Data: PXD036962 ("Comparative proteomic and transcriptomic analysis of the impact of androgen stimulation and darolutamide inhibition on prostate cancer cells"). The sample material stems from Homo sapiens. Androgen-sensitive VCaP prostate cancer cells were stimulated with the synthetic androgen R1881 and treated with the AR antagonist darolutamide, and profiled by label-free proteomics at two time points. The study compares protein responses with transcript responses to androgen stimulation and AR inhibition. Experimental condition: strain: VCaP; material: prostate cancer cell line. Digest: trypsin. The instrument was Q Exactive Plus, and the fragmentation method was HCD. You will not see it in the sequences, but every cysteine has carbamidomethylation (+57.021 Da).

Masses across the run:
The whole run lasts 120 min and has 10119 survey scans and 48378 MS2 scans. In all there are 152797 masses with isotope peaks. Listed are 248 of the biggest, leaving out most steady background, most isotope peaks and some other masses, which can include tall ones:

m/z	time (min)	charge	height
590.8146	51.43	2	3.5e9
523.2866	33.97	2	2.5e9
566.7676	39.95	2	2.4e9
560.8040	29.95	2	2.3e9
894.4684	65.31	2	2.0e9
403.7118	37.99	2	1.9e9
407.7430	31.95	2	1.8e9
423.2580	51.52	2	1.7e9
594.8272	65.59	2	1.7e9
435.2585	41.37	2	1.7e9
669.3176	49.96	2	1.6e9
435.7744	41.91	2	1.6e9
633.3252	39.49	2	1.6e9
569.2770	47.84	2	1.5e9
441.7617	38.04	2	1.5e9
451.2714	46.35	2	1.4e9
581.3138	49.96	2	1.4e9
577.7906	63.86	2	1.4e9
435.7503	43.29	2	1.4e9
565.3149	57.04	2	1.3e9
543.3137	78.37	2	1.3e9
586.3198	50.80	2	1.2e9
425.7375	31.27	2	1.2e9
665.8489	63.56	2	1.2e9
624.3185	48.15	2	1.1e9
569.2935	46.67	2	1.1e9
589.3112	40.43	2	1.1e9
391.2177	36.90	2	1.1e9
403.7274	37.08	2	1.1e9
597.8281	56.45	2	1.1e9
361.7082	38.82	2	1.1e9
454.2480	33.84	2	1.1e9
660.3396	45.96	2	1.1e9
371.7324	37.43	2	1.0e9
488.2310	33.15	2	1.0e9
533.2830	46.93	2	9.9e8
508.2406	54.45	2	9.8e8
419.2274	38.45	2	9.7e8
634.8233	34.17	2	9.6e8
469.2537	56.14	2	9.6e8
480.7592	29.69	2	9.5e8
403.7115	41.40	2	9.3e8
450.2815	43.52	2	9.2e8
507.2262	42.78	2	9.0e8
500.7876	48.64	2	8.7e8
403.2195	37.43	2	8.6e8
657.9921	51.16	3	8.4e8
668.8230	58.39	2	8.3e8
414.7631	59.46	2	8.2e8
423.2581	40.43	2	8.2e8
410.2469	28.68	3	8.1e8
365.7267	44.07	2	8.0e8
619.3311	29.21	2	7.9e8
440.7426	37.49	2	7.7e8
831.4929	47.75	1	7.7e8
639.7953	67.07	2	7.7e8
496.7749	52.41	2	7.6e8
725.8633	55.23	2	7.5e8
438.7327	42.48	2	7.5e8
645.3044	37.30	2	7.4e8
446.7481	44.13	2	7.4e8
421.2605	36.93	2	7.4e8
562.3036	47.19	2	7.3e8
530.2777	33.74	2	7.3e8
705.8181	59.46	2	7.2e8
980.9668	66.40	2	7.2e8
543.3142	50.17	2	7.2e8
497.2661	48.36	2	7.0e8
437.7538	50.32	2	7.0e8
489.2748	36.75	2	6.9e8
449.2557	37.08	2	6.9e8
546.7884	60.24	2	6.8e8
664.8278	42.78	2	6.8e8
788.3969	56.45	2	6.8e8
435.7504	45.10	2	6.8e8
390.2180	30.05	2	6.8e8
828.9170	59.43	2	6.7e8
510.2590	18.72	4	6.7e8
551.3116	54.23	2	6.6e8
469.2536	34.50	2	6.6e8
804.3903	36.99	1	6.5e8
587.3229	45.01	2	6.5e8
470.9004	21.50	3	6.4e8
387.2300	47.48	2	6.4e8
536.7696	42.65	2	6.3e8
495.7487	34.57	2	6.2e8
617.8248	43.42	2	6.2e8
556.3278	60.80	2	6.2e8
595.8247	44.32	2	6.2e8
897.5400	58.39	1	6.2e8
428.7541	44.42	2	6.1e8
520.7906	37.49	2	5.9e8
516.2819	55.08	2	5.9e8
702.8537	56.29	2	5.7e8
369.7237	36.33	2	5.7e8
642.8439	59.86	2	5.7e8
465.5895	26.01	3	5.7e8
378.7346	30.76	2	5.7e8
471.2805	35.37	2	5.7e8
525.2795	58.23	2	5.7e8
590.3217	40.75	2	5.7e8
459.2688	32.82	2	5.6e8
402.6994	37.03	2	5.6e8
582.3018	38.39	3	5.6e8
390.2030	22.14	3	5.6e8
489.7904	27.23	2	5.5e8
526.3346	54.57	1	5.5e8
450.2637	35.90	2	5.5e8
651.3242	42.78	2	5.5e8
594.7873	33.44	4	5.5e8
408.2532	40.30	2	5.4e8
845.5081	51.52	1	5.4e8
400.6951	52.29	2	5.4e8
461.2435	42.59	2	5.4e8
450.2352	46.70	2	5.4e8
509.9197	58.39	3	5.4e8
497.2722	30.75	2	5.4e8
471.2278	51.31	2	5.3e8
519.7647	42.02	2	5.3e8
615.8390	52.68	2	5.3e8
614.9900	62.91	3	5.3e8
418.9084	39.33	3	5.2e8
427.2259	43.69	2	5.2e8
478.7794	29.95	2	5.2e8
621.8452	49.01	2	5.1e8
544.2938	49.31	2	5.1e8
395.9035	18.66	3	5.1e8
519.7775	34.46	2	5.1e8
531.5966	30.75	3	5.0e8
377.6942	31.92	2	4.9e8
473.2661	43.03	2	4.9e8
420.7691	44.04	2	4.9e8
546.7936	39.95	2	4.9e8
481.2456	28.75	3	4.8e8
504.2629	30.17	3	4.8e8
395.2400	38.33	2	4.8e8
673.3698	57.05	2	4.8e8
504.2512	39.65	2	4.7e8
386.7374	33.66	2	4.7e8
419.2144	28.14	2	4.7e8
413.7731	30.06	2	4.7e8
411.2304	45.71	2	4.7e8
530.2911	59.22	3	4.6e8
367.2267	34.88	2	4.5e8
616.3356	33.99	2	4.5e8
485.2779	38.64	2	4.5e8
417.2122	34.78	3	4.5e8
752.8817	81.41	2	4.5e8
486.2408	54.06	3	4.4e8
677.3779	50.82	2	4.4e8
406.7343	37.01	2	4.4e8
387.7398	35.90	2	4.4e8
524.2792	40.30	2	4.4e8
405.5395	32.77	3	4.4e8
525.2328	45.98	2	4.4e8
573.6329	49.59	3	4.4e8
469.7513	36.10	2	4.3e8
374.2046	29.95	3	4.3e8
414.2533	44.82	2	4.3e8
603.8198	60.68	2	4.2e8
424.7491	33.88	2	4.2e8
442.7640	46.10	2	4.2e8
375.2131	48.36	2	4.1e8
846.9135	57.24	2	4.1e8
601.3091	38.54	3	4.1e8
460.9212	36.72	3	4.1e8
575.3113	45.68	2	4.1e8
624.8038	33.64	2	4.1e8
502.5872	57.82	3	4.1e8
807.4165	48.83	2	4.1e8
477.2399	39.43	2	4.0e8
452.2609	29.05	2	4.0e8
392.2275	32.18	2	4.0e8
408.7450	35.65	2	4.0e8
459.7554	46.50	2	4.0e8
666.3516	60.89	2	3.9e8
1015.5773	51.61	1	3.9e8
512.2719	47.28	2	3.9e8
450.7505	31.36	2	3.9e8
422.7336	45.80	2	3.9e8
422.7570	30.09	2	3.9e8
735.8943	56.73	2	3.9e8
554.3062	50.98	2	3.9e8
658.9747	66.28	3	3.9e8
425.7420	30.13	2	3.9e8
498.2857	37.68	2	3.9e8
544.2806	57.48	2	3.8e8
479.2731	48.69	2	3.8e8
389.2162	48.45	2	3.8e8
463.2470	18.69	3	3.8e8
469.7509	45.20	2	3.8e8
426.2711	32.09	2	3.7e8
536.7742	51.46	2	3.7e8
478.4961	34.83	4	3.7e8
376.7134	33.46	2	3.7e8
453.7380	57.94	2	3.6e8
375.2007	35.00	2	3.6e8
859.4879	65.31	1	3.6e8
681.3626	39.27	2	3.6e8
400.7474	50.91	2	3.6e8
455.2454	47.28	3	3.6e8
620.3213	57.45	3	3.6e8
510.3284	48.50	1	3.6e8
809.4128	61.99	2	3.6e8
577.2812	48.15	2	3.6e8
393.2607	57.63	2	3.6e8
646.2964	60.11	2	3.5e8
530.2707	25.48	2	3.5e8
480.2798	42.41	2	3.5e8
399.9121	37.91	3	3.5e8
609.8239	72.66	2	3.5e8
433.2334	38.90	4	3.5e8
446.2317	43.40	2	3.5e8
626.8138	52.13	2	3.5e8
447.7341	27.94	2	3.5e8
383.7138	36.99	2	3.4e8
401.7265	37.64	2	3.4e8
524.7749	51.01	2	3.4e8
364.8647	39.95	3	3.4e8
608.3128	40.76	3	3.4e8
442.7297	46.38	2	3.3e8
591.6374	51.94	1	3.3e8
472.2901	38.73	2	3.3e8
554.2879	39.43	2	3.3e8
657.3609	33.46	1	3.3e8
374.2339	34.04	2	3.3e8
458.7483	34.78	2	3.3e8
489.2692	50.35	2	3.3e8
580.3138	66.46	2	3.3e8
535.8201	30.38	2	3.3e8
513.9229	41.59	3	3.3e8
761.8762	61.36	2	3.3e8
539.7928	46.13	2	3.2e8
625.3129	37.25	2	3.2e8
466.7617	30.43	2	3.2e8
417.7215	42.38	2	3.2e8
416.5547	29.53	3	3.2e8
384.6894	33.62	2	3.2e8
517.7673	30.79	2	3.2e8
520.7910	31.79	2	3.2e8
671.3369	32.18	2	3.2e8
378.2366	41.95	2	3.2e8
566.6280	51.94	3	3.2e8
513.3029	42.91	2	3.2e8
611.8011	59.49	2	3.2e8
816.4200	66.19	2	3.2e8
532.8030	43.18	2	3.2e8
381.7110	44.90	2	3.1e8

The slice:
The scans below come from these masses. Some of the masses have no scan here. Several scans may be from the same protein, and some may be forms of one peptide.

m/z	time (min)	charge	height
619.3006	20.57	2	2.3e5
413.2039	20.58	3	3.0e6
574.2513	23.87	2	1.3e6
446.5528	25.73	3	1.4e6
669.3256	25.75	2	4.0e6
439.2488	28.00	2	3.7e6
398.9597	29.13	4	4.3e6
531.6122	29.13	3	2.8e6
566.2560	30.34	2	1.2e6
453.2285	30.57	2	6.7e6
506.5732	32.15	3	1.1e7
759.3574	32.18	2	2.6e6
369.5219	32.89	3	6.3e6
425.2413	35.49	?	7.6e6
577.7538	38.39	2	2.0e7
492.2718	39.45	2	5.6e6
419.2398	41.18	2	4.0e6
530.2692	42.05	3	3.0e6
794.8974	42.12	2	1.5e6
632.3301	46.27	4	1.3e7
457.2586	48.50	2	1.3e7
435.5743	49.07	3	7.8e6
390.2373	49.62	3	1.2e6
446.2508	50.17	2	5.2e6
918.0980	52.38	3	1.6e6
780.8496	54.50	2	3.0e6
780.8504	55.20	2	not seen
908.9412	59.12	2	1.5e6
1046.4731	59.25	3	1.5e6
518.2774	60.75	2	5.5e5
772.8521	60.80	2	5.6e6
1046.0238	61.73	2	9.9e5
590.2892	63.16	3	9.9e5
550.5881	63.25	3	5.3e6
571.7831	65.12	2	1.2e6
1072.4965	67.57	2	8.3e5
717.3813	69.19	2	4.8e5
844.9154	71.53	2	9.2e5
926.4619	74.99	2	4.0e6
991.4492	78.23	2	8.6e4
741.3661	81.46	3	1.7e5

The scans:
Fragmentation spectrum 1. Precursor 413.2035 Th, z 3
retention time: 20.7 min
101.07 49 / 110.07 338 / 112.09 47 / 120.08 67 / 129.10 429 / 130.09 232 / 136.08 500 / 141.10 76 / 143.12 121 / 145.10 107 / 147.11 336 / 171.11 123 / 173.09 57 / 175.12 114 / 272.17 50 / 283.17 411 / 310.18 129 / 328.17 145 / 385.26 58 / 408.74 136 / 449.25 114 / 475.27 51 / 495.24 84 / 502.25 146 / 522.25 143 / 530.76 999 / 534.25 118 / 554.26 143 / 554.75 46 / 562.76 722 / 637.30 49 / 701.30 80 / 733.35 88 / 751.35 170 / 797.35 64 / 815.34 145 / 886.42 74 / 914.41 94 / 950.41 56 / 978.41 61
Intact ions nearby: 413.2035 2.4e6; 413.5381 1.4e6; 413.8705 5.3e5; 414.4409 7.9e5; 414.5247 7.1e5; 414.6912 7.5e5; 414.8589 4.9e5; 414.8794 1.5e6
Labelled peaks:
ion	m/z
y1	147.11
y2	310.18
y6	797.35
y8²⁺	534.25
y9²⁺	562.76
b2	171.11
y1-H2O	129.10
y1-NH3	130.09
y6-CH4SO	733.35
y8-CH4SO²⁺	502.25
y9-CH4SO²⁺	530.76
a2	143.12
int GNR	328.17
imm(R-NH3)	112.09
imm(Y)	136.08
Likeliest peptide: LGNRPEM[Oxidation]NYK
Probability correct: 0.99
From: Phosphorylated adapter RNA export protein (PHAX, Q9H814)

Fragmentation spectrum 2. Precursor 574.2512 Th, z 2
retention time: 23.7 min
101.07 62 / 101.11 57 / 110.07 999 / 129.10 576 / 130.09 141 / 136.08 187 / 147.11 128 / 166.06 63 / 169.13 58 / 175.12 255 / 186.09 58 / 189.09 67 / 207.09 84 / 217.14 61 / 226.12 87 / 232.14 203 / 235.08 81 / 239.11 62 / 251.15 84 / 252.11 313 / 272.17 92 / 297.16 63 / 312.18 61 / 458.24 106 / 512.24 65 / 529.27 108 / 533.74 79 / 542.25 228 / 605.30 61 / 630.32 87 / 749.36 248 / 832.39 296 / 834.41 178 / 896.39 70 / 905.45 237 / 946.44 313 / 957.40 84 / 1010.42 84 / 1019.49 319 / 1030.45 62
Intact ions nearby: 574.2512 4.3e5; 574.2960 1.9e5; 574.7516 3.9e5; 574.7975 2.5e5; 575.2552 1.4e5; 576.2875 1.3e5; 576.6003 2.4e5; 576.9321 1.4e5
Labelled peaks:
ion	m/z
y1	175.12
y2	232.14
y4	458.24
y5	605.30
y7	749.36
y8	896.39
y9	1010.42
b2	252.11
y8-CH4SO	832.39
y9-CH4SO	946.44
b2-NH3	235.08
precursor-CH4SO²⁺	542.25
imm(H)	110.07
Likeliest peptide: HNM[Oxidation]GSFPEGR
Probability correct: 0.99
From: RNA-binding protein 12B (RBM12B, Q8IXT5)
Probable co-eluting peptide: KNAGFTPQER, charge 2, m/z 574.30; its peaks: y4 529.27, y5 630.32, y7 834.41, y8 905.45, y9 1019.49

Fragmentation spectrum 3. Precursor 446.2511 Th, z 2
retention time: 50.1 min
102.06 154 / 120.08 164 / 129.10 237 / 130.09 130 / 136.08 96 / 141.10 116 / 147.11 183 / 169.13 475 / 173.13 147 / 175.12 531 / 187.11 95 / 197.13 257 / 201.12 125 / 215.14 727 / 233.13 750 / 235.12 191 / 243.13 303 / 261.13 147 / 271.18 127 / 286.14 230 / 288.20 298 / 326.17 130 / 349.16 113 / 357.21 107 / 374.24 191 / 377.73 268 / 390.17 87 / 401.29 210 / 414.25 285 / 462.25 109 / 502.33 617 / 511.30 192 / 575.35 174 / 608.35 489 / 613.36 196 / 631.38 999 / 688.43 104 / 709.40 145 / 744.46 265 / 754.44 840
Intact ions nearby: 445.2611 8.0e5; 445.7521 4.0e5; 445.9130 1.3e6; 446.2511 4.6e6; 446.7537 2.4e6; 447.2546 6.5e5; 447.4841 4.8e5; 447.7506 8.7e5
Labelled peaks:
ion	m/z
y1	175.12
y2	288.20
y3	401.29
y4	502.33
y5	631.38
y6	744.46
b2	261.13
b3	390.17
y2-NH3	271.18
y5-H2O	613.36
b2-CH4SO	197.13
b3-CH4SO	326.17
a2	233.13
precursor-CH4SO²⁺	414.25
imm(E)	102.06
Likeliest peptide: M[Oxidation]LETILR
Probability correct: 0.99
From: CCR4-NOT transcription complex subunit 3 (CNOT3, O75175)
Probable co-eluting peptide: IELGDVTPHNIK, charge 3, m/z 445.91; its peaks: y1 147.11, b2 243.13, y3 374.24, y4 511.30, y5 608.35, y6 709.40

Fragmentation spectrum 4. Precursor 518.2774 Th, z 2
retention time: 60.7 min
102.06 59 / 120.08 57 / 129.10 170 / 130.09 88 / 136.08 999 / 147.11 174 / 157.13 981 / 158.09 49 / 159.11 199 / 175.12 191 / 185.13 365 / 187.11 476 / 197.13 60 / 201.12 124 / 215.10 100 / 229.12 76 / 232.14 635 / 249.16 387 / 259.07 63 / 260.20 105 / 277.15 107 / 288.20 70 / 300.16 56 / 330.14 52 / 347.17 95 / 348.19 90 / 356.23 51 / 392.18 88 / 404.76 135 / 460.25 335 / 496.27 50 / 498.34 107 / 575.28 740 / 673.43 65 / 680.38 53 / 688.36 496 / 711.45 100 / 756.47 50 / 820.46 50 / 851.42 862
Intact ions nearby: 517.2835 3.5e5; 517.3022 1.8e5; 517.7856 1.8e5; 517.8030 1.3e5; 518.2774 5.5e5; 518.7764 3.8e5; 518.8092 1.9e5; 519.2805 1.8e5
Labelled peaks:
ion	m/z
y1	175.12
y2	232.14
y3	347.17
y4	460.25
y5	575.28
y6	688.36
y7	851.42
b2	185.13
b3	348.19
y1-NH3	158.09
y3-NH3	330.14
a2	157.13
int LD-CO	201.12
int LD	229.12
int IY-CO	249.16
int IY	277.15
int YLD	392.18
imm(Y)	136.08
Likeliest peptide: AIYLDIDGR
Probability correct: 0.99
From: High affinity cGMP-specific 3',5'-cyclic phosphodiesterase 9A (PDE9A, O76083)

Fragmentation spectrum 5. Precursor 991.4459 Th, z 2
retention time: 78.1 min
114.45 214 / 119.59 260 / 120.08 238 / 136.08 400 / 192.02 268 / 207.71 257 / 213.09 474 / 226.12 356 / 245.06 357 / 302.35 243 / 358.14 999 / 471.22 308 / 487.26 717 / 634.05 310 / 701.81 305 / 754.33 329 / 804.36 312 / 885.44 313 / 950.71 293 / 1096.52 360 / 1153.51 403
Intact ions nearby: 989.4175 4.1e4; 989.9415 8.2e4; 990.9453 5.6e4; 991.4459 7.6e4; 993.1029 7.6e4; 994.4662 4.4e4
Labelled peaks: nothing assigned
Likeliest peptide: not identified

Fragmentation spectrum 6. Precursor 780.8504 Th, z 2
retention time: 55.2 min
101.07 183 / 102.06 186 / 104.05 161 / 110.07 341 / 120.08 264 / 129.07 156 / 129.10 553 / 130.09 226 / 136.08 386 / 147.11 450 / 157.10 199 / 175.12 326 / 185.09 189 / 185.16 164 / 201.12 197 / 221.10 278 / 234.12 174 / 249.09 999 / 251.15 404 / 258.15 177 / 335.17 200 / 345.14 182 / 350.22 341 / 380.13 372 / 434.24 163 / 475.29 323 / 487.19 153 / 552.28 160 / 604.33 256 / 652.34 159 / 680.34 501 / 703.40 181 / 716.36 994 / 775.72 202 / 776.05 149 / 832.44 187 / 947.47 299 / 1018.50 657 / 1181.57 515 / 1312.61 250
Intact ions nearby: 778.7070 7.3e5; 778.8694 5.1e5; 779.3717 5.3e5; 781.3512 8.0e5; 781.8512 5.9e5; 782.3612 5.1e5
Labelled peaks:
ion	m/z
y1	147.11
y4	475.29
y5	604.33
y6	703.40
y7	832.44
y8	947.47
y9	1018.50
y10	1181.57
y11	1312.61
b2	249.09
b3	380.13
y1-H2O	129.10
y1-NH3	130.09
b2-CH4SO	185.09
a2	221.10
int ESQ	345.14
imm(Q)	101.07
imm(E)	102.06
imm(M)	104.05
imm(Y)	136.08
Likeliest peptide: M[Oxidation]TMYADEVESQLK
Probability correct: 0.98
From: Nuclear cap-binding protein subunit 3 (NCBP3, Q53F19)

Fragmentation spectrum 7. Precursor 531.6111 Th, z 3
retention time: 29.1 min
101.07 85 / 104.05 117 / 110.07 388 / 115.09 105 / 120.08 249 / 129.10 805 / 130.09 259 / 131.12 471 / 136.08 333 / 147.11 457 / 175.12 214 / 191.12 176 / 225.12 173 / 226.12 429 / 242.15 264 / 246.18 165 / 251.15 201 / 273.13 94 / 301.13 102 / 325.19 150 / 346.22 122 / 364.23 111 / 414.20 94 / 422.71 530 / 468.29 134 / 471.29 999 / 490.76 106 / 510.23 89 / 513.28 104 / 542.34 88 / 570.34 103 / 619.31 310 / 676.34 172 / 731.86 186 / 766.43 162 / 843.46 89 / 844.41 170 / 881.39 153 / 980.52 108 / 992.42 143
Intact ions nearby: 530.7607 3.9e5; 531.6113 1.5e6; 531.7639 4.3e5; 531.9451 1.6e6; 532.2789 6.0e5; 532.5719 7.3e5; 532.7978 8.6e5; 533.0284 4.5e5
Labelled peaks:
ion	m/z
y1	147.11
y2	246.18
y4	471.29
y7	843.46
y8	980.52
y8²⁺	490.76
y11²⁺	676.34
b2	242.15
y1-H2O	129.10
y1-NH3	130.09
y12-NH3²⁺	731.86
b2-NH3	225.12
int PQV	325.19
int HEKD	510.23
imm(Q)	101.07
imm(H)	110.07
Likeliest peptide: LQNWAHEKDPQVK
Probability correct: 0.99
From: Vacuolar protein sorting-associated protein 11 homolog (VPS11, Q9H270)

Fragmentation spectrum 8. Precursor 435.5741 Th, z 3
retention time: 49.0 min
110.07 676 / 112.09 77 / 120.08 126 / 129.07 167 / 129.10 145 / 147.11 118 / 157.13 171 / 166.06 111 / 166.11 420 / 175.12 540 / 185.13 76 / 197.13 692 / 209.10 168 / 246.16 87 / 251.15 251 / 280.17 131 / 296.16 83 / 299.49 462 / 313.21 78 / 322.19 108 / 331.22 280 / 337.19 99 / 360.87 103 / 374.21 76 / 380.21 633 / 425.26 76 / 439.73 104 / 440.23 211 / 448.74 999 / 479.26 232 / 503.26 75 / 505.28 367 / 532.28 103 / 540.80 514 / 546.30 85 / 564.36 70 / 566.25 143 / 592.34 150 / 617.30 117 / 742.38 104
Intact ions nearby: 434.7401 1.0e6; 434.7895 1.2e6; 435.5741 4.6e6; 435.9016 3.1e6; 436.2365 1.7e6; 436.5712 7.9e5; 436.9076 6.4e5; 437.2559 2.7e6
Labelled peaks:
ion	m/z
y1	175.12
y2	331.22
y2²⁺	166.11
y4²⁺	280.17
y6²⁺	380.21
y7²⁺	448.74
y8²⁺	505.28
y8³⁺	337.19
y9²⁺	540.80
y9³⁺	360.87
b3	296.16
b5	546.30
y2-H2O	313.21
y6-NH3	742.38
y7-H2O²⁺	439.73
y7-NH3²⁺	440.23
y9-NH3²⁺	532.28
a2	197.13
int IA-CO	157.13
int IA	185.13
int HA	209.10
int ALH	322.19
imm(H)	110.07
imm(R-NH3)	112.09
Likeliest peptide: [Gln->pyro-Glu]-QIALHAELDRR
Probability correct: 0.99
From: DCC-interacting protein 13-alpha (APPL1, Q9UKG1)
Probable co-eluting peptide: IHIDLPNEQAR, charge 3, m/z 435.90; its peaks: y2 246.16, b2 251.15, y3 374.21, b4 479.26, y4 503.26, b5 592.34, y5 617.30

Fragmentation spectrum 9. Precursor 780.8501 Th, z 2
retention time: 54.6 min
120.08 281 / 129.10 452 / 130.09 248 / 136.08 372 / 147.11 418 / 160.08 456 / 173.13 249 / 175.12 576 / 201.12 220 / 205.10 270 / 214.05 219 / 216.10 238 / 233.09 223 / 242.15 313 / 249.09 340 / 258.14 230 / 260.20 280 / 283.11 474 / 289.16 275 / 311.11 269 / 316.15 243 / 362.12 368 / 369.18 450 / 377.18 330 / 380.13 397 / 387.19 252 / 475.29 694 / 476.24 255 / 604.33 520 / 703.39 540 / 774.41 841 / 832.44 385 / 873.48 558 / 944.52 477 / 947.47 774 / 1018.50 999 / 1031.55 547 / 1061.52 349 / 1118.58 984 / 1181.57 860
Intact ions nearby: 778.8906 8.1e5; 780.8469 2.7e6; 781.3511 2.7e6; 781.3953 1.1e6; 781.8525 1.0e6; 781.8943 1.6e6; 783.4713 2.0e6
The same precursor as scan 6. A modification may sit on another residue here, which would move the fragments between the two sites. Recurring here: that scan's y1, y4, y5, y6, y7, y8, y9 and y10.
Labelled peaks:
ion	m/z
y1	147.11
y2	260.20
y4	475.29
y5	604.33
y6	703.39
y7	832.44
y8	947.47
y9	1018.50
y10	1181.57
b2	233.09
b3	380.13
y1-H2O	129.10
y1-NH3	130.09
b3-H2O	362.12
a2	205.10
int SQ	216.10
int QL	242.15
int TM[Oxidation]	249.09
int M[Oxidation]Y-CO	283.11
int M[Oxidation]Y	311.11
imm(Y)	136.08
Likeliest peptide: MTM[Oxidation]YADEVESQLK
Probability correct: 0.60
Alternative assignments: M[Oxidation]TMYADEVESQLK, probability 0.40
From: Nuclear cap-binding protein subunit 3 (NCBP3, Q53F19)
Probable co-eluting peptide: SDLQSSAVAQVVSDR, charge 2, m/z 781.40; its peaks: y1 175.12, b3 316.15, y3 377.18, y7 774.41, y8 873.48, y9 944.52, y10 1031.55, y11 1118.58

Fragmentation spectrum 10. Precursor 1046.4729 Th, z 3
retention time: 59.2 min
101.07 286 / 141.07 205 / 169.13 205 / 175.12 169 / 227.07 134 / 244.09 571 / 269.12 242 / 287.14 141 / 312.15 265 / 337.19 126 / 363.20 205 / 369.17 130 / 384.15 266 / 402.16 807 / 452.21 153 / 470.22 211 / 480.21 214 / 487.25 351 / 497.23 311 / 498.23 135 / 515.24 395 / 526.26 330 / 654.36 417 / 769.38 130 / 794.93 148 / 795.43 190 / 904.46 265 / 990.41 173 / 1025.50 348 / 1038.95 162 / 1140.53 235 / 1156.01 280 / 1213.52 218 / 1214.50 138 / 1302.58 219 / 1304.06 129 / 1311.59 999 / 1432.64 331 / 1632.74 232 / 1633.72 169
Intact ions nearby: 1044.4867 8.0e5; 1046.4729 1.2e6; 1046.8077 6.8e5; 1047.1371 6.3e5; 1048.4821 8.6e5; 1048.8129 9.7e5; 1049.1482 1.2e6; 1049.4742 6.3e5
Labelled peaks:
ion	m/z
y1	175.12
y3	363.20
y4	526.26
y5	654.36
y6	769.38
y8	1025.50
y9	1140.53
y11	1432.64
y13	1632.74
y17²⁺	1038.95
y19²⁺	1156.01
y20²⁺	1213.52
y22²⁺	1311.59
b3	287.14
b4	402.16
b5	515.24
y22-H2O²⁺	1302.58
b2-H2O	141.07
b3-H2O	269.12
b4-H2O	384.15
b5-H2O	497.23
b5-NH3	498.23
a5	487.25
int QD	244.09
int PVD	312.15
imm(Q)	101.07
Likeliest peptide: GTQDLPVDSFSQNDSIYEDQQDKYTSR isolated at M+1
Probability correct: 0.99
From: RNA polymerase II elongation factor ELL2 (ELL2, O00472)

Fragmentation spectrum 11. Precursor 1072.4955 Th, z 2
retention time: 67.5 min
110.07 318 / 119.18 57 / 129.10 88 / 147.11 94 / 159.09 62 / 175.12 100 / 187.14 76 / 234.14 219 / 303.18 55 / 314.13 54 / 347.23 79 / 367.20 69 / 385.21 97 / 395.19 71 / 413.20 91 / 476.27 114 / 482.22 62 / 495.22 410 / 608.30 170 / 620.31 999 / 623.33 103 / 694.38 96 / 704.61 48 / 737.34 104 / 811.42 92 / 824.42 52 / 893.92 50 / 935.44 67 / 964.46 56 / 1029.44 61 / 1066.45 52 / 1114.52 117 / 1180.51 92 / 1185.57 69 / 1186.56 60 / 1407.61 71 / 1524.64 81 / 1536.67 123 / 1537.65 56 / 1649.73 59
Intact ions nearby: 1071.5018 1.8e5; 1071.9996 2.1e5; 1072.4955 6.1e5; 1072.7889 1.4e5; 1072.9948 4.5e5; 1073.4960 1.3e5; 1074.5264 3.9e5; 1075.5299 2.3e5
Labelled peaks:
ion	m/z
y1	175.12
y5	620.31
y9	1066.45
y10	1180.51
y12	1407.61
y13	1536.67
y14	1649.73
y15²⁺	893.92
b4	495.22
b5	608.30
b6	737.34
b8	964.46
b13	1524.64
imm(H)	110.07
Likeliest peptide: [Formyl]-SELHIENLNMEADPGQYR
Probability correct: 0.30
From: Basigin (BSG, P35613), if the peptide is right

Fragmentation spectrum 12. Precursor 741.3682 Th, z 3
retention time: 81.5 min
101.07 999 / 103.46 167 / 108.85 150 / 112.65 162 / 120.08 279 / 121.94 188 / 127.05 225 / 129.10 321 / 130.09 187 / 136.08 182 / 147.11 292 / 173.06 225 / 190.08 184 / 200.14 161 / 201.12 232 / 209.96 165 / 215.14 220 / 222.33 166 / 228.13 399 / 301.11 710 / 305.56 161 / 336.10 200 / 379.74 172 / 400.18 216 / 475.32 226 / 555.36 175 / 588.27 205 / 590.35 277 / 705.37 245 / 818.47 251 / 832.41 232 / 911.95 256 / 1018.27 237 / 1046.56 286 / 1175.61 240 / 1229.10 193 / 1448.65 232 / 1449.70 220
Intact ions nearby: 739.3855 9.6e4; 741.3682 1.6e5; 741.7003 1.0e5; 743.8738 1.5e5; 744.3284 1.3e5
Labelled peaks:
ion	m/z
y1	147.11
y4	475.32
y5	590.35
y6	705.37
y7	818.47
y9	1046.56
y10	1175.61
y16²⁺	911.95
b2	173.06
b3	301.11
b4	400.18
y1-H2O	129.10
y1-NH3	130.09
imm(Q)	101.07
imm(F)	120.08
Likeliest peptide: GDQVLNFSDAEDLIDDSKLK
Probability correct: 0.99
From: Microspherule protein 1 (MCRS1, Q96EZ8)

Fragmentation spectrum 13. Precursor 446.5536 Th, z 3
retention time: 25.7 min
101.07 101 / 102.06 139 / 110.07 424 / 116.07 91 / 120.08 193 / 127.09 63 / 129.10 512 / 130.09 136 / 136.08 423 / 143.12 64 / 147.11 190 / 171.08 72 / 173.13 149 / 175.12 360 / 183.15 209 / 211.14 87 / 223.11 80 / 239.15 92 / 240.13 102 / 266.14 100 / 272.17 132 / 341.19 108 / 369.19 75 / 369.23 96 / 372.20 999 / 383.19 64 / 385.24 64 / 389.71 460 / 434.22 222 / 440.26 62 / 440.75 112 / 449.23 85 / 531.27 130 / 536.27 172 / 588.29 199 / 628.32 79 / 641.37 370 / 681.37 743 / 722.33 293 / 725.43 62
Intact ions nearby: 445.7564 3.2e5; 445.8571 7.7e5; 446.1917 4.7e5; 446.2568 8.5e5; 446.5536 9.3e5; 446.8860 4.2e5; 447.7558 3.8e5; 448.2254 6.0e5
Labelled peaks:
ion	m/z
y1	147.11
y5	449.23
y6	536.27
y8	722.33
b3	372.20
y1-H2O	129.10
y1-NH3	130.09
y2-NH3²⁺	116.07
imm(E)	102.06
imm(F)	120.08
Likeliest peptide: RTNPFGESGGSTK
Probability correct: 0.90
From: DCC-interacting protein 13-alpha (APPL1, Q9UKG1)

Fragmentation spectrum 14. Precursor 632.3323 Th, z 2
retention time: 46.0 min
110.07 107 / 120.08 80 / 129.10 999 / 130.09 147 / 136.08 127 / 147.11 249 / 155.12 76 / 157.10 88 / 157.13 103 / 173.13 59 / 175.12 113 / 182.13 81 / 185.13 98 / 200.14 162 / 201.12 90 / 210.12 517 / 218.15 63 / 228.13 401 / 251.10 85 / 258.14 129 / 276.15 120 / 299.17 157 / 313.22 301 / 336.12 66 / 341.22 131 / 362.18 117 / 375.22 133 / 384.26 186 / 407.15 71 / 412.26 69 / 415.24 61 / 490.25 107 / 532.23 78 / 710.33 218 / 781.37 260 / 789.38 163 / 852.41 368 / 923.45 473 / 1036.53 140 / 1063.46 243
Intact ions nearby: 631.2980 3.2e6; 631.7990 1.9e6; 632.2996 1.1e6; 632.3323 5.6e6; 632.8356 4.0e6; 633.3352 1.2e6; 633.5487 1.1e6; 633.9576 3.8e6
Labelled peaks:
ion	m/z
y1	147.11
y2	276.15
y3	375.22
y4	490.25
y6	710.33
y7	781.37
y8	852.41
y9	923.45
y10	1036.53
b1	157.10
b2	228.13
b3	341.22
b4	412.26
y1-NH3	130.09
y2-H2O	258.14
b2-H2O	210.12
a1	129.10
a2	200.14
a3	313.22
a4	384.26
int AL-CO	157.13
int AL	185.13
int GYD	336.12
int AGYD	407.15
imm(Y)	136.08
Likeliest peptide: [Formyl]-KALAAAGYDVEK
Probability correct: 0.80
Alternative assignments: K[Formyl]ALAAAGYDVEK, probability 0.10
From: Histone H1.4 (H1-4, P10412) (or a close relative)

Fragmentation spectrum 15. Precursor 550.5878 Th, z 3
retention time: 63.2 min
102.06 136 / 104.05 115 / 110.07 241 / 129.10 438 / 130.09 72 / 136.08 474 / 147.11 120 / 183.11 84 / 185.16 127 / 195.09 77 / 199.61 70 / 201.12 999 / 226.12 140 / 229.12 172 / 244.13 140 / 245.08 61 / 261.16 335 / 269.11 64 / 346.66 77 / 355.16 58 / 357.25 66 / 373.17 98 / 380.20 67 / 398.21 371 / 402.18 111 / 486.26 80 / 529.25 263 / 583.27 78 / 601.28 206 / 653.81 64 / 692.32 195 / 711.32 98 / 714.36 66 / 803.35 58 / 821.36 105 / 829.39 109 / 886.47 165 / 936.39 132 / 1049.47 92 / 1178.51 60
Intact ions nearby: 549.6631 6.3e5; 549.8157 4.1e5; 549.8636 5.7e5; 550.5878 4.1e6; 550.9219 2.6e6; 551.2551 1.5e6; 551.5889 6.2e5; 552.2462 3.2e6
Labelled peaks:
ion	m/z
y1	147.11
y3	261.16
y4	398.21
y4²⁺	199.61
y5	529.25
y6	692.32
y6²⁺	346.66
y7	821.36
y8	936.39
y9	1049.47
y10	1178.51
y11²⁺	653.81
y12²⁺	711.32
b2	229.12
b5	601.28
b6	714.36
b7	829.39
y1-H2O	129.10
y1-NH3	130.09
y3-NH3	244.13
y4-H2O	380.20
y7-H2O	803.35
y7-H2O²⁺	402.18
b5-H2O	583.27
a2	201.12
int HG	195.09
int DE	245.08
int MH	269.11
int DKE-H2O	355.16
int DKE	373.17
int LDKE	486.26
imm(E)	102.06
imm(M)	104.05
imm(H)	110.07
imm(Y)	136.08
Likeliest peptide: DLDKELDEYMHGGK
Probability correct: 0.99
From: Phosphorylated adapter RNA export protein (PHAX, Q9H814)

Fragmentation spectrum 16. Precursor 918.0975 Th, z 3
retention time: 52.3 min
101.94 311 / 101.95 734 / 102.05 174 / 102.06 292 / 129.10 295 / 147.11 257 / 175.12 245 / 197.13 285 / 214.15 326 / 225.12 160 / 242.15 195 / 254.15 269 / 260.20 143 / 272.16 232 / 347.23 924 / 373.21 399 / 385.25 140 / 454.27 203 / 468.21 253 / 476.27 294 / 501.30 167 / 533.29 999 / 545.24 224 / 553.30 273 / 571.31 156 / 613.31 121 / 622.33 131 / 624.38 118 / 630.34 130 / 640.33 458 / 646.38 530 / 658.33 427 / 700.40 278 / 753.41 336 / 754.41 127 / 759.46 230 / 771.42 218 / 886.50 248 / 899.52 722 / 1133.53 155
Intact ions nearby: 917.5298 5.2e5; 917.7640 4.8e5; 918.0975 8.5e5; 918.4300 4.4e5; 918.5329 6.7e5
Labelled peaks:
ion	m/z
y1	147.11
y3	373.21
y4	501.30
y6	700.40
y8	886.50
y21²⁺	1133.53
b2	242.15
y1-H2O	129.10
b2-NH3	225.12
b4-H2O	468.21
a2	214.15
imm(E)	102.05
Likeliest peptide: QLEDPNGSFSNAEM[Oxidation]SELSVAQKPEK isolated at M+1
Probability correct: 0.85
From: Zinc finger CCCH domain-containing protein 14 (ZC3H14, Q6PJT7)

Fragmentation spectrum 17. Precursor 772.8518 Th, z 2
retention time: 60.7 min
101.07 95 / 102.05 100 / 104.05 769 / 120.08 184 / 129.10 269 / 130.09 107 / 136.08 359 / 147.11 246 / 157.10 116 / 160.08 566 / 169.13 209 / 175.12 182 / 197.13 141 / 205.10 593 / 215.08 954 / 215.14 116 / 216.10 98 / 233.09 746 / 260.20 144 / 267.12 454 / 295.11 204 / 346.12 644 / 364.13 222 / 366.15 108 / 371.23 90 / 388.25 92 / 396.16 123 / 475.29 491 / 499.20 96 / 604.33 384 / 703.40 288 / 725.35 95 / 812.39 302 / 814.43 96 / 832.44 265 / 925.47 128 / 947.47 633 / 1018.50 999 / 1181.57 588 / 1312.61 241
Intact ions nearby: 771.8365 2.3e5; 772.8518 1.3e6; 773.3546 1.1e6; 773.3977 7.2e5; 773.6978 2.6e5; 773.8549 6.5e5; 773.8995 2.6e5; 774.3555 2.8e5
Against scan 6, the neutral mass is about 16.00 Da lighter. Recurring here: scan 6's y4, y5, y6, y7, y8, y9, y10 and y11. Shifted by that mass: scan 6's b2 to 233.09, b3 to 364.13.
Labelled peaks:
ion	m/z
y1	147.11
y2	260.20
y3	388.25
y4	475.29
y5	604.33
y6	703.40
y7	832.44
y8	947.47
y9	1018.50
y10	1181.57
y11	1312.61
b2	233.09
b3	364.13
y1-H2O	129.10
y1-NH3	130.09
y3-NH3	371.23
y7-H2O	814.43
b2-H2O	215.08
b3-H2O	346.12
a2	205.10
int SQ	216.10
int MY-CO	267.12
int MY	295.11
int MYA	366.15
int TMY	396.16
imm(Q)	101.07
imm(E)	102.05
imm(M)	104.05
imm(Y)	136.08
Likeliest peptide: MTMYADEVESQLK
Probability correct: 0.99
From: Nuclear cap-binding protein subunit 3 (NCBP3, Q53F19)

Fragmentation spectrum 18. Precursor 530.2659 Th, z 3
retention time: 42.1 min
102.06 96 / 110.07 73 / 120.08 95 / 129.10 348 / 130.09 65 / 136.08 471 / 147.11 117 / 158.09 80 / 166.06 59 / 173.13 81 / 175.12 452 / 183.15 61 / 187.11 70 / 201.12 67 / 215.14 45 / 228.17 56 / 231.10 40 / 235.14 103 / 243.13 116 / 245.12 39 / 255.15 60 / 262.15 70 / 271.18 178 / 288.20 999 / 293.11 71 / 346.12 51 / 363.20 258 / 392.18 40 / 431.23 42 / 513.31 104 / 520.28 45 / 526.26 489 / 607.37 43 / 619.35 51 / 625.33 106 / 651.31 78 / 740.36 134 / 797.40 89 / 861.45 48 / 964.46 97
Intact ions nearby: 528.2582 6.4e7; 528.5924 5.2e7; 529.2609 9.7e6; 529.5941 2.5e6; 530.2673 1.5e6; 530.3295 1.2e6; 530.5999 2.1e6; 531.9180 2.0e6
Labelled peaks:
ion	m/z
y1	175.12
y2	262.15
y3	363.20
y4	526.26
y5	625.33
y6	740.36
b2	228.17
b4	520.28
b5	619.35
b8	964.46
y1-NH3	158.09
y2-NH3	245.12
int VT-CO	173.13
int VT	201.12
int TE	231.10
int YE	293.11
int TED	346.12
int YEV	392.18
imm(E)	102.06
imm(Y)	136.08
Likeliest peptide: VKYEVTEDVYTSR
Probability correct: 0.98
From: DCC-interacting protein 13-alpha (APPL1, Q9UKG1)

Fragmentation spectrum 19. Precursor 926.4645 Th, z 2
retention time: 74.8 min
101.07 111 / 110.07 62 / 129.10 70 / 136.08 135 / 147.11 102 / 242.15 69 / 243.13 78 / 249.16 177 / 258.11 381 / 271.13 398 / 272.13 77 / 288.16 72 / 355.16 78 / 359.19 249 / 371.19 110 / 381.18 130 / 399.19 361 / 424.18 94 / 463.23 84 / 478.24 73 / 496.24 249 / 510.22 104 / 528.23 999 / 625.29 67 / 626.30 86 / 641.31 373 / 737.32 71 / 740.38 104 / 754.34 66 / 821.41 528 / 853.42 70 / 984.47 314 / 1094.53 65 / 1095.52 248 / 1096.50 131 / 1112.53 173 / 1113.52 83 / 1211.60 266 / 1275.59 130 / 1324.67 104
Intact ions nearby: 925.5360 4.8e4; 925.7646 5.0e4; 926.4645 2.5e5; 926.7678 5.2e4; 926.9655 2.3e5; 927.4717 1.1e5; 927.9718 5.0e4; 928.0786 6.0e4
Labelled peaks:
ion	m/z
y1	147.11
y3	359.19
y4	496.24
y5	625.29
y7	821.41
y8	984.47
y9	1112.53
y10	1211.60
b2	271.13
b3	399.19
b4	528.23
b5	641.31
b6	740.38
y1-H2O	129.10
y4-H2O	478.24
y9-H2O	1094.53
y9-NH3	1095.52
b3-H2O	381.18
b4-H2O	510.22
a2	243.13
a3	371.19
int LQ	242.15
int QE	258.11
int PVEH	463.23
imm(Q)	101.07
imm(H)	110.07
imm(Y)	136.08
Likeliest peptide: [Formyl]-ELQELVQYPVEHPDK
Probability correct: 0.90
From: Transitional endoplasmic reticulum ATPase (VCP, P55072)

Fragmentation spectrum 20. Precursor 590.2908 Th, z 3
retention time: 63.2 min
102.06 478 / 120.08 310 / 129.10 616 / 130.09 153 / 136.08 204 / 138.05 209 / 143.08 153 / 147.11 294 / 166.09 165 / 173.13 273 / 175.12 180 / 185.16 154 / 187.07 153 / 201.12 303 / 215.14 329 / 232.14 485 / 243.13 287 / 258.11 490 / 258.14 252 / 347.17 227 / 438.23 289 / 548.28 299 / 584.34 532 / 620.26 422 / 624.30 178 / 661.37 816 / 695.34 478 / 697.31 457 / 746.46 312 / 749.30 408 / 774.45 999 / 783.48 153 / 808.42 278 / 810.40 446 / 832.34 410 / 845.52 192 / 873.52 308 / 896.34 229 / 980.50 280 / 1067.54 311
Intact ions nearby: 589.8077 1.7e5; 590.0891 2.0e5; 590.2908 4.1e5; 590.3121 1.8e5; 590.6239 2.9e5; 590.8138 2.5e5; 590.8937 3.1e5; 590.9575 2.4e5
Labelled peaks:
ion	m/z
y1	175.12
y2	232.14
y3	347.17
y6	620.26
y7	749.30
y8	896.34
b4	548.28
b5	661.37
b6	774.45
b7	873.52
y8-CH4SO	832.34
a6	746.46
a7	845.52
imm(E)	102.06
imm(Y)	136.08
Likeliest peptide: RDYLLLVM[Oxidation]EGTDDGR
Probability correct: 0.99
From: Adipocyte plasma membrane-associated protein (APMAP, Q9HDC9)
Probable co-eluting peptide: AADLLAADFSGK, charge 2, m/z 589.81; its peaks: b2 143.08, y1 147.11, b3 258.11, y4 438.23, y6 624.30, y7 695.34, y8 808.42

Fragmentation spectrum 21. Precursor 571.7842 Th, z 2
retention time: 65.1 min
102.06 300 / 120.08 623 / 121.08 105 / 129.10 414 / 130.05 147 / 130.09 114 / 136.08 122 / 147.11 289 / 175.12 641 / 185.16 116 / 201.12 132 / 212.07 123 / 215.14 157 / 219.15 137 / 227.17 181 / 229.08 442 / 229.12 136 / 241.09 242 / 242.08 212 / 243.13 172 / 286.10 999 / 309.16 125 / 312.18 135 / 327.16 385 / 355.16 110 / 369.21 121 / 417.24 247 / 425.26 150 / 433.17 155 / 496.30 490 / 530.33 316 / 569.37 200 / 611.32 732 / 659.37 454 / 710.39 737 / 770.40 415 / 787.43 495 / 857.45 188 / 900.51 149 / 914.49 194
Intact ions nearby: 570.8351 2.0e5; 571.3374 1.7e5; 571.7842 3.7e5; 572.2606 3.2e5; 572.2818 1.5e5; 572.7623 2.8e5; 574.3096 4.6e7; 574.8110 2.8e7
Labelled peaks:
ion	m/z
y1	175.12
y2	312.18
y3	425.26
y4	496.30
y5	611.32
y6	710.39
y7	857.45
y8	914.49
b2	229.08
b3	286.10
b4	433.17
imm(E)	102.06
imm(F)	120.08
Likeliest peptide: [Formyl]-AEGFVDALHR
Probability correct: 0.90
From: Far upstream element-binding protein 3 (FUBP3, Q96I24)

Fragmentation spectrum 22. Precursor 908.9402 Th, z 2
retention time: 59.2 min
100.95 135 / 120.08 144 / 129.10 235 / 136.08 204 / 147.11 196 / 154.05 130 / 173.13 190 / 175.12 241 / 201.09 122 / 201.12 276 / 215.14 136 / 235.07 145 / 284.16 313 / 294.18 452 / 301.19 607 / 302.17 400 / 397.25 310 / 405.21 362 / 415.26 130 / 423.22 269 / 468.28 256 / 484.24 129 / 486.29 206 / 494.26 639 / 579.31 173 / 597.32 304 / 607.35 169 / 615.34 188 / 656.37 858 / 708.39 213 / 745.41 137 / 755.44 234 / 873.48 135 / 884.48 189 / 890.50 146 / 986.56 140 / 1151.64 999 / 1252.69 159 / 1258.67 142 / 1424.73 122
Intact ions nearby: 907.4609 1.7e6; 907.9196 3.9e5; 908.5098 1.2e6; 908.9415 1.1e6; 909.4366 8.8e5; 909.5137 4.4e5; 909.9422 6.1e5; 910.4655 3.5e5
Labelled peaks:
ion	m/z
y1	175.12
y6	656.37
y7	755.44
y8	884.48
y11	1151.64
y12	1252.69
y14	1424.73
b2	235.07
int VPS	284.16
Likeliest peptide: SM[Oxidation]GTGDTPGLEVPSSPLR
Probability correct: 0.90
From: Zinc finger C3HC-type protein 1 (ZC3HC1, Q86WB0)

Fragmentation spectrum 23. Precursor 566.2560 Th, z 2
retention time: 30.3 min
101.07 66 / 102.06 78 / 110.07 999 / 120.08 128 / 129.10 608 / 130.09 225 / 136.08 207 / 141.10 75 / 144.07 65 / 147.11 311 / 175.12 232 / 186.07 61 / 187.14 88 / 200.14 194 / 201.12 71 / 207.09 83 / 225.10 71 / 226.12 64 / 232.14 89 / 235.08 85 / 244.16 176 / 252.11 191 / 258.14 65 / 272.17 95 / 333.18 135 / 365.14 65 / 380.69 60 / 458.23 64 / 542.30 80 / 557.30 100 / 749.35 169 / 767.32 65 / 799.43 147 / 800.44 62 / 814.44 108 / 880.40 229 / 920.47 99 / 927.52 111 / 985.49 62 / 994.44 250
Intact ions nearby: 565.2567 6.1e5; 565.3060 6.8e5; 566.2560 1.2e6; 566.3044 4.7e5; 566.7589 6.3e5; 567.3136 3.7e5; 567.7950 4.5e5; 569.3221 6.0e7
Against scan 2, this peptide measures about 15.99 Da lighter. Shared peaks include that scan's b2, y1, y2, y4 and y7. Shifted by that mass: that scan's y8 to 880.40, y9 to 994.44.
Labelled peaks:
ion	m/z
y1	175.12
y2	232.14
y4	458.23
y7	749.35
y8	880.40
y9	994.44
b2	252.11
b2-NH3	235.08
b3-H2O	365.14
imm(E)	102.06
imm(H)	110.07
imm(F)	120.08
Likeliest peptide: HNMGSFPEGR
Probability correct: 0.99
From: RNA-binding protein 12B (RBM12B, Q8IXT5)

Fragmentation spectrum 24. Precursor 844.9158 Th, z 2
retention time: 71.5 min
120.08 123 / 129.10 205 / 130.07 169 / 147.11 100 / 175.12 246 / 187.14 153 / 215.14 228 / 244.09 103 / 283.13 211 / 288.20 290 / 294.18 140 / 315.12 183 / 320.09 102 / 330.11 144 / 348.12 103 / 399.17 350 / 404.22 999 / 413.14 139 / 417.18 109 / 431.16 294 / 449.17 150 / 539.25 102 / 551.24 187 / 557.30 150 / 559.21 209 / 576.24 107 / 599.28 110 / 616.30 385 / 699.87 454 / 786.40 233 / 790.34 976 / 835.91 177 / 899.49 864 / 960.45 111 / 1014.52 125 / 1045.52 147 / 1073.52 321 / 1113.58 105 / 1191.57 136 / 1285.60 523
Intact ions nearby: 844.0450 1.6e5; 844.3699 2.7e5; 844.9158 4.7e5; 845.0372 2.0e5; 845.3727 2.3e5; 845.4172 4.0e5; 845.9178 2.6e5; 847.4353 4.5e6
Labelled peaks:
ion	m/z
y1	175.12
y4	404.22
y6	616.30
y8	786.40
y9	899.49
y10	1014.52
y11	1113.58
y11²⁺	557.30
y13²⁺	699.87
b4	576.24
b6	790.34
b8	960.45
b9	1073.52
b11	1285.60
y6-NH3	599.28
b4-NH3	559.21
precursor-H2O²⁺	835.91
imm(F)	120.08
Likeliest peptide: [Formyl]-FDREVDIGIPDATGR
Probability correct: 0.75
From: Transitional endoplasmic reticulum ATPase (VCP, P55072), if the peptide is right

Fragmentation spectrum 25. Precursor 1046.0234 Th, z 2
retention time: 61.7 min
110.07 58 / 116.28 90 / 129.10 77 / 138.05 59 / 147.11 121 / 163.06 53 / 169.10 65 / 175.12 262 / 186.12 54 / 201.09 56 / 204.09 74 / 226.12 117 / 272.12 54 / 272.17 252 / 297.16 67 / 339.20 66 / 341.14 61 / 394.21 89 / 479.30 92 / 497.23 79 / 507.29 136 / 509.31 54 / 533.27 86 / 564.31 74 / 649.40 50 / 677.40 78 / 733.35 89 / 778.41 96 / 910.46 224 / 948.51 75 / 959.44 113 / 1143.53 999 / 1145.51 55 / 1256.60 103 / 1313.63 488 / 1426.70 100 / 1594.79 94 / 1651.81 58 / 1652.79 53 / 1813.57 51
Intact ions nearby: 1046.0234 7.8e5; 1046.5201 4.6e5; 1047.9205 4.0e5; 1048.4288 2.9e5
Labelled peaks:
ion	m/z
y1	175.12
y5	533.27
y7	733.35
y9	959.44
y11	1143.53
y12	1256.60
y13	1313.63
y14	1426.70
y16	1594.79
y17	1651.81
y19²⁺	910.46
b2	201.09
b3	272.12
b6	497.23
b9	778.41
b11	948.51
int AP	169.10
int PAG	226.12
int APAG	297.16
int GPAL	339.20
int PAGPA	394.21
int PAGPAL	507.29
Likeliest peptide: AEAPAGPALGLPSPEAESGVDR
Probability correct: 0.99
From: Nuclear cap-binding protein subunit 3 (NCBP3, Q53F19)

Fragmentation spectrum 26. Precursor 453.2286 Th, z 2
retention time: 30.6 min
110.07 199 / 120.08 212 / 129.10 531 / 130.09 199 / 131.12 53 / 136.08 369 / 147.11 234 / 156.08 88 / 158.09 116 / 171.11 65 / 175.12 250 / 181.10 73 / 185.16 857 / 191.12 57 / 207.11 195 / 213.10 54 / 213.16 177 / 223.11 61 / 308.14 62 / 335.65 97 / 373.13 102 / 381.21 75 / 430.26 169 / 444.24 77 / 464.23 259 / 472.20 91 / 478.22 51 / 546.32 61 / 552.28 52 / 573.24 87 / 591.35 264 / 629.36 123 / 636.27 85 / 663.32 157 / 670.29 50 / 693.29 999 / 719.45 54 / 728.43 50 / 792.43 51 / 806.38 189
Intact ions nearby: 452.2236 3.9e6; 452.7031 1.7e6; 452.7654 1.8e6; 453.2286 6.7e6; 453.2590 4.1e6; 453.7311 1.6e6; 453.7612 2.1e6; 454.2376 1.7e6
Labelled peaks:
ion	m/z
y1	175.12
y4	464.23
y6	636.27
y7	693.29
y8	806.38
b2	213.16
y1-NH3	158.09
a2	185.16
int LG	171.11
Likeliest peptide: VLGGDSAMR
Probability correct: 0.99
From: Phosphorylated adapter RNA export protein (PHAX, Q9H814)

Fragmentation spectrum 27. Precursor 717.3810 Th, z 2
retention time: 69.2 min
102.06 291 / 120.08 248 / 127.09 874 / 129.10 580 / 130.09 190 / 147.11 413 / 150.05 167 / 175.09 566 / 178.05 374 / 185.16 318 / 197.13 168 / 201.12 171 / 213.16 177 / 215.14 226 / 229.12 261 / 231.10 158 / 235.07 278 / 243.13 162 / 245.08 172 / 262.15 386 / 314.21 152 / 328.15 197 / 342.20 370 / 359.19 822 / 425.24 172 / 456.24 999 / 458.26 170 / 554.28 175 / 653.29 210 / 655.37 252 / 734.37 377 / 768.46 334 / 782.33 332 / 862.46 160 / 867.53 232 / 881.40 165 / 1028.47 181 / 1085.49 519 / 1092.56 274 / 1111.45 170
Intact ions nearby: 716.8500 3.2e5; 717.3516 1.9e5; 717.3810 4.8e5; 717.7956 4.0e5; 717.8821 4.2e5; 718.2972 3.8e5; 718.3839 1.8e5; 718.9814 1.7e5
Labelled peaks:
ion	m/z
y1	147.11
y3	359.19
y4	458.26
y7	862.46
y9	1092.56
b2	229.12
b3	342.20
y1-H2O	129.10
y1-NH3	130.09
b4-H2O	425.24
b5-H2O	554.28
a1	102.06
a2	201.12
a3	314.21
imm(F)	120.08
Likeliest peptide: [Formyl]-TVITEEFKVPDK
Probability correct: 0.85
From: Far upstream element-binding protein 3 (FUBP3, Q96I24)

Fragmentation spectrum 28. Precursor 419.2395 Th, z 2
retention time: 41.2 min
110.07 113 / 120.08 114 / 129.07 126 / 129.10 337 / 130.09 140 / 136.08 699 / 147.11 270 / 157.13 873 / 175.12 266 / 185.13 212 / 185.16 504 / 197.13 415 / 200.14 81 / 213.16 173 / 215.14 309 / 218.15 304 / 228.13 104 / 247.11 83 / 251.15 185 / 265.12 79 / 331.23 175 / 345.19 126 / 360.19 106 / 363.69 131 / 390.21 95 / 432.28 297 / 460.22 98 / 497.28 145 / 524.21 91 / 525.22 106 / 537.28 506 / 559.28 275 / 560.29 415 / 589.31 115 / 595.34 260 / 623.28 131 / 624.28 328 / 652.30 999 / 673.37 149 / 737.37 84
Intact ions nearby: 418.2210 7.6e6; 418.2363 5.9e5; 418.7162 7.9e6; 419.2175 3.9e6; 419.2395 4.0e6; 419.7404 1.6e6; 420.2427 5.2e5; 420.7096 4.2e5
Labelled peaks:
ion	m/z
y1	147.11
y2	218.15
y3	331.23
y4	432.28
y5	595.34
y1-H2O	129.10
y1-NH3	130.09
y2-H2O	200.14
a2	215.14
imm(Y)	136.08
Likeliest peptide: EIYTLAK
Probability correct: 0.98
From: tRNA:m(4)X modification enzyme TRM13 homolog (TRMT13, Q9NUP7)

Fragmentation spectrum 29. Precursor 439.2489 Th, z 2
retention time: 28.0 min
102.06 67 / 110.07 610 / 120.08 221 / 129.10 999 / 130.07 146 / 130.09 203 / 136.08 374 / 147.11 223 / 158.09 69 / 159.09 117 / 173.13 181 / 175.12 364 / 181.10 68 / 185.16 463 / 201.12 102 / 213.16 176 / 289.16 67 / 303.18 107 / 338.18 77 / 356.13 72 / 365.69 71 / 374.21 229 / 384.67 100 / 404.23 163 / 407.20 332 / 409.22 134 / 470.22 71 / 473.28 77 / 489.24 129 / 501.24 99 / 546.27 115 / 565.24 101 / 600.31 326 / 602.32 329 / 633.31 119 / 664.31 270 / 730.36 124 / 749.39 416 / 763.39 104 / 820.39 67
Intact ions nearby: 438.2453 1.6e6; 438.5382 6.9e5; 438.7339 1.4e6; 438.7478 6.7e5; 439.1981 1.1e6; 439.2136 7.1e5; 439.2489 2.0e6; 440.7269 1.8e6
Labelled peaks:
ion	m/z
y1	175.12
y2	303.18
y3	374.21
y4	489.24
y5	602.32
y6	749.39
y1-NH3	158.09
imm(F)	120.08
Likeliest peptide: KFLDAQR
Probability correct: 0.99
From: Vacuolar protein sorting-associated protein 11 homolog (VPS11, Q9H270)

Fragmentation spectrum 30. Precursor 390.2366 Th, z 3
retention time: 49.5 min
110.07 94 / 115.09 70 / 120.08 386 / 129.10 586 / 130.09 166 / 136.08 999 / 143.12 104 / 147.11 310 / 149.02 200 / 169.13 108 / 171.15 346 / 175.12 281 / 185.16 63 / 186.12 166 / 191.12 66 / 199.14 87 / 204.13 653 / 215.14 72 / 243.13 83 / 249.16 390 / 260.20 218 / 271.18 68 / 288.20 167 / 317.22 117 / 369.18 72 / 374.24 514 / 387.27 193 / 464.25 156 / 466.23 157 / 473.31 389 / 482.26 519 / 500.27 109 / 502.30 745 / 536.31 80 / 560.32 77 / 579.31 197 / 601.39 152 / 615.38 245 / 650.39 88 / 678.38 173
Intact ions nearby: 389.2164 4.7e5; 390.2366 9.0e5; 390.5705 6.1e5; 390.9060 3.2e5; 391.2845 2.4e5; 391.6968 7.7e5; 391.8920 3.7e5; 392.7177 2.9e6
Labelled peaks:
ion	m/z
y1	147.11
y2	204.13
y3	317.22
y4	374.24
y5	473.31
b4	500.27
y1-H2O	129.10
y1-NH3	130.09
y2-H2O	186.12
b3-H2O	369.18
b4-H2O	482.26
b5-H2O	579.31
b6-H2O	678.38
Likeliest peptide: EEKLPVVGIGK
Probability correct: 0.99
From: tRNA:m(4)X modification enzyme TRM13 homolog (TRMT13, Q9NUP7)

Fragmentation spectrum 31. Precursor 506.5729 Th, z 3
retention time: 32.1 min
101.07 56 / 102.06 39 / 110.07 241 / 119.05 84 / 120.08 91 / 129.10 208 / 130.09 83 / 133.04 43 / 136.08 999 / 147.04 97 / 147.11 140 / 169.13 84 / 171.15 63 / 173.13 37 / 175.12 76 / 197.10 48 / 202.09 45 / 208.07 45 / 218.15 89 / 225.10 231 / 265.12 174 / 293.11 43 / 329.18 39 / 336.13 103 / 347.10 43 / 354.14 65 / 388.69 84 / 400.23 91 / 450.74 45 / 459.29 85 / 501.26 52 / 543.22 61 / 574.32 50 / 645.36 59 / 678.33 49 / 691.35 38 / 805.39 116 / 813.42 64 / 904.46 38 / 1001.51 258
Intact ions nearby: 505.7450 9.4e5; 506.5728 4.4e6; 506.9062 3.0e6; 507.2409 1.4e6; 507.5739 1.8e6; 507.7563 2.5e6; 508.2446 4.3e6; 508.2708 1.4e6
Labelled peaks:
ion	m/z
y1	147.11
y2	218.15
y4	459.29
y5	574.32
y6	645.36
y7	805.39
y8	904.46
y9	1001.51
y9²⁺	501.26
b2	293.11
y1-H2O	129.10
y1-NH3	130.09
y3-NH3	329.18
a2	265.12
int SH-CO	197.10
int SH	225.10
int ESH-H2O	336.13
int CAD	347.10
int ESH	354.14
int PVCAD	543.22
imm(Q)	101.07
imm(E)	102.06
imm(H)	110.07
imm(C(cam))	133.04
imm(Y)	136.08
Likeliest peptide: YESHPVCADLQAK
Probability correct: 0.99
From: MICOS complex subunit MIC19 (CHCHD3, Q9NX63)

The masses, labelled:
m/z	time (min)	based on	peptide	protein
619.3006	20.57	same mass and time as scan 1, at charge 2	LGNRPEM[Oxidation]NYK	PHAX
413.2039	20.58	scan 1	LGNRPEM[Oxidation]NYK	PHAX
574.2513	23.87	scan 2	HNM[Oxidation]GSFPEGR	RBM12B
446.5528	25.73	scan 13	RTNPFGESGGSTK	APPL1
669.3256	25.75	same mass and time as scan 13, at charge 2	RTNPFGESGGSTK	APPL1
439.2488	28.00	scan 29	KFLDAQR	VPS11
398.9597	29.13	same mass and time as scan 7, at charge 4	LQNWAHEKDPQVK	VPS11
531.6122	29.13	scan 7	LQNWAHEKDPQVK	VPS11
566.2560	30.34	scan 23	HNMGSFPEGR	RBM12B
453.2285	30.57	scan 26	VLGGDSAMR	PHAX
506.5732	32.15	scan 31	YESHPVCADLQAK	CHCHD3
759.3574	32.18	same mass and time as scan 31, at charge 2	YESHPVCADLQAK	CHCHD3
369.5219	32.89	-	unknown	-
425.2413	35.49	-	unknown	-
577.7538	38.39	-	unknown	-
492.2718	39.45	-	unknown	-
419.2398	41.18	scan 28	EIYTLAK	TRMT13
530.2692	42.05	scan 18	VKYEVTEDVYTSR	APPL1
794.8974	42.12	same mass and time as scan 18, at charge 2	VKYEVTEDVYTSR	APPL1
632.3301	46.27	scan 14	[Formyl]-KALAAAGYDVEK (site uncertain)	H1-4 (or a close relative)
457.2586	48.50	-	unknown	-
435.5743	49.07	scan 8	[Gln->pyro-Glu]-QIALHAELDRR	APPL1
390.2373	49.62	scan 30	EEKLPVVGIGK	TRMT13
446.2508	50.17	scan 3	M[Oxidation]LETILR	CNOT3
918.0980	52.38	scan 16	QLEDPNGSFSNAEM[Oxidation]SELSVAQKPEK isolated at M+1	ZC3H14
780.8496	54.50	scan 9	MTM[Oxidation]YADEVESQLK (site uncertain)	NCBP3
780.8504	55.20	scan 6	M[Oxidation]TMYADEVESQLK	NCBP3
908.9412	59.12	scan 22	SM[Oxidation]GTGDTPGLEVPSSPLR	ZC3HC1
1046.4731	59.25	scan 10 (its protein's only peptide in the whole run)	GTQDLPVDSFSQNDSIYEDQQDKYTSR isolated at M+1	ELL2 (rests on one peptide)
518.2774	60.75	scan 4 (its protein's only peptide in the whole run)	AIYLDIDGR	PDE9A (rests on one peptide)
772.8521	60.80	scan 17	MTMYADEVESQLK	NCBP3
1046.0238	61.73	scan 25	AEAPAGPALGLPSPEAESGVDR	NCBP3
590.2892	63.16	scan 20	RDYLLLVM[Oxidation]EGTDDGR	APMAP
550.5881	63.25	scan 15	DLDKELDEYMHGGK	PHAX
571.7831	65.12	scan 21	[Formyl]-AEGFVDALHR	FUBP3
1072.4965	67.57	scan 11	[Formyl]-SELHIENLNMEADPGQYR (only a guess)	BSG, if the peptide is right
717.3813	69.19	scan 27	[Formyl]-TVITEEFKVPDK	FUBP3
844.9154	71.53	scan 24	[Formyl]-FDREVDIGIPDATGR (uncertain)	VCP, if the peptide is right
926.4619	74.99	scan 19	[Formyl]-ELQELVQYPVEHPDK	VCP
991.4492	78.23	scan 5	unknown	-
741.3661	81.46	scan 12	GDQVLNFSDAEDLIDDSKLK	MCRS1

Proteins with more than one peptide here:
- Scans 1, 15 and 26: 3 peptides of Phosphorylated adapter RNA export protein (PHAX, Q9H814). These scans cover residues 34-42, 170-183 and 207-216 of its 394 residues.
- Scans 6, 9, 17 and 25: 2 peptides of Nuclear cap-binding protein subunit 3 (NCBP3, Q53F19). These scans cover residues 13-34 and 422-434 of its 620 residues.
- Scans 7 and 29: 2 peptides of Vacuolar protein sorting-associated protein 11 homolog (VPS11, Q9H270). These scans cover residues 426-432 and 631-643 of its 941 residues.
- Scans 8, 13 and 18: 3 peptides of DCC-interacting protein 13-alpha (APPL1, Q9UKG1). These scans cover residues 159-171, 478-490 and 624-634 of its 709 residues.
- Scans 21 and 27: 2 peptides of Far upstream element-binding protein 3 (FUBP3, Q96I24). These scans cover residues 16-25 and 76-87 of its 572 residues.
- Scans 28 and 30: 2 peptides of tRNA:m(4)X modification enzyme TRM13 homolog (TRMT13, Q9NUP7). These scans cover residues 255-265 and 307-313 of its 481 residues.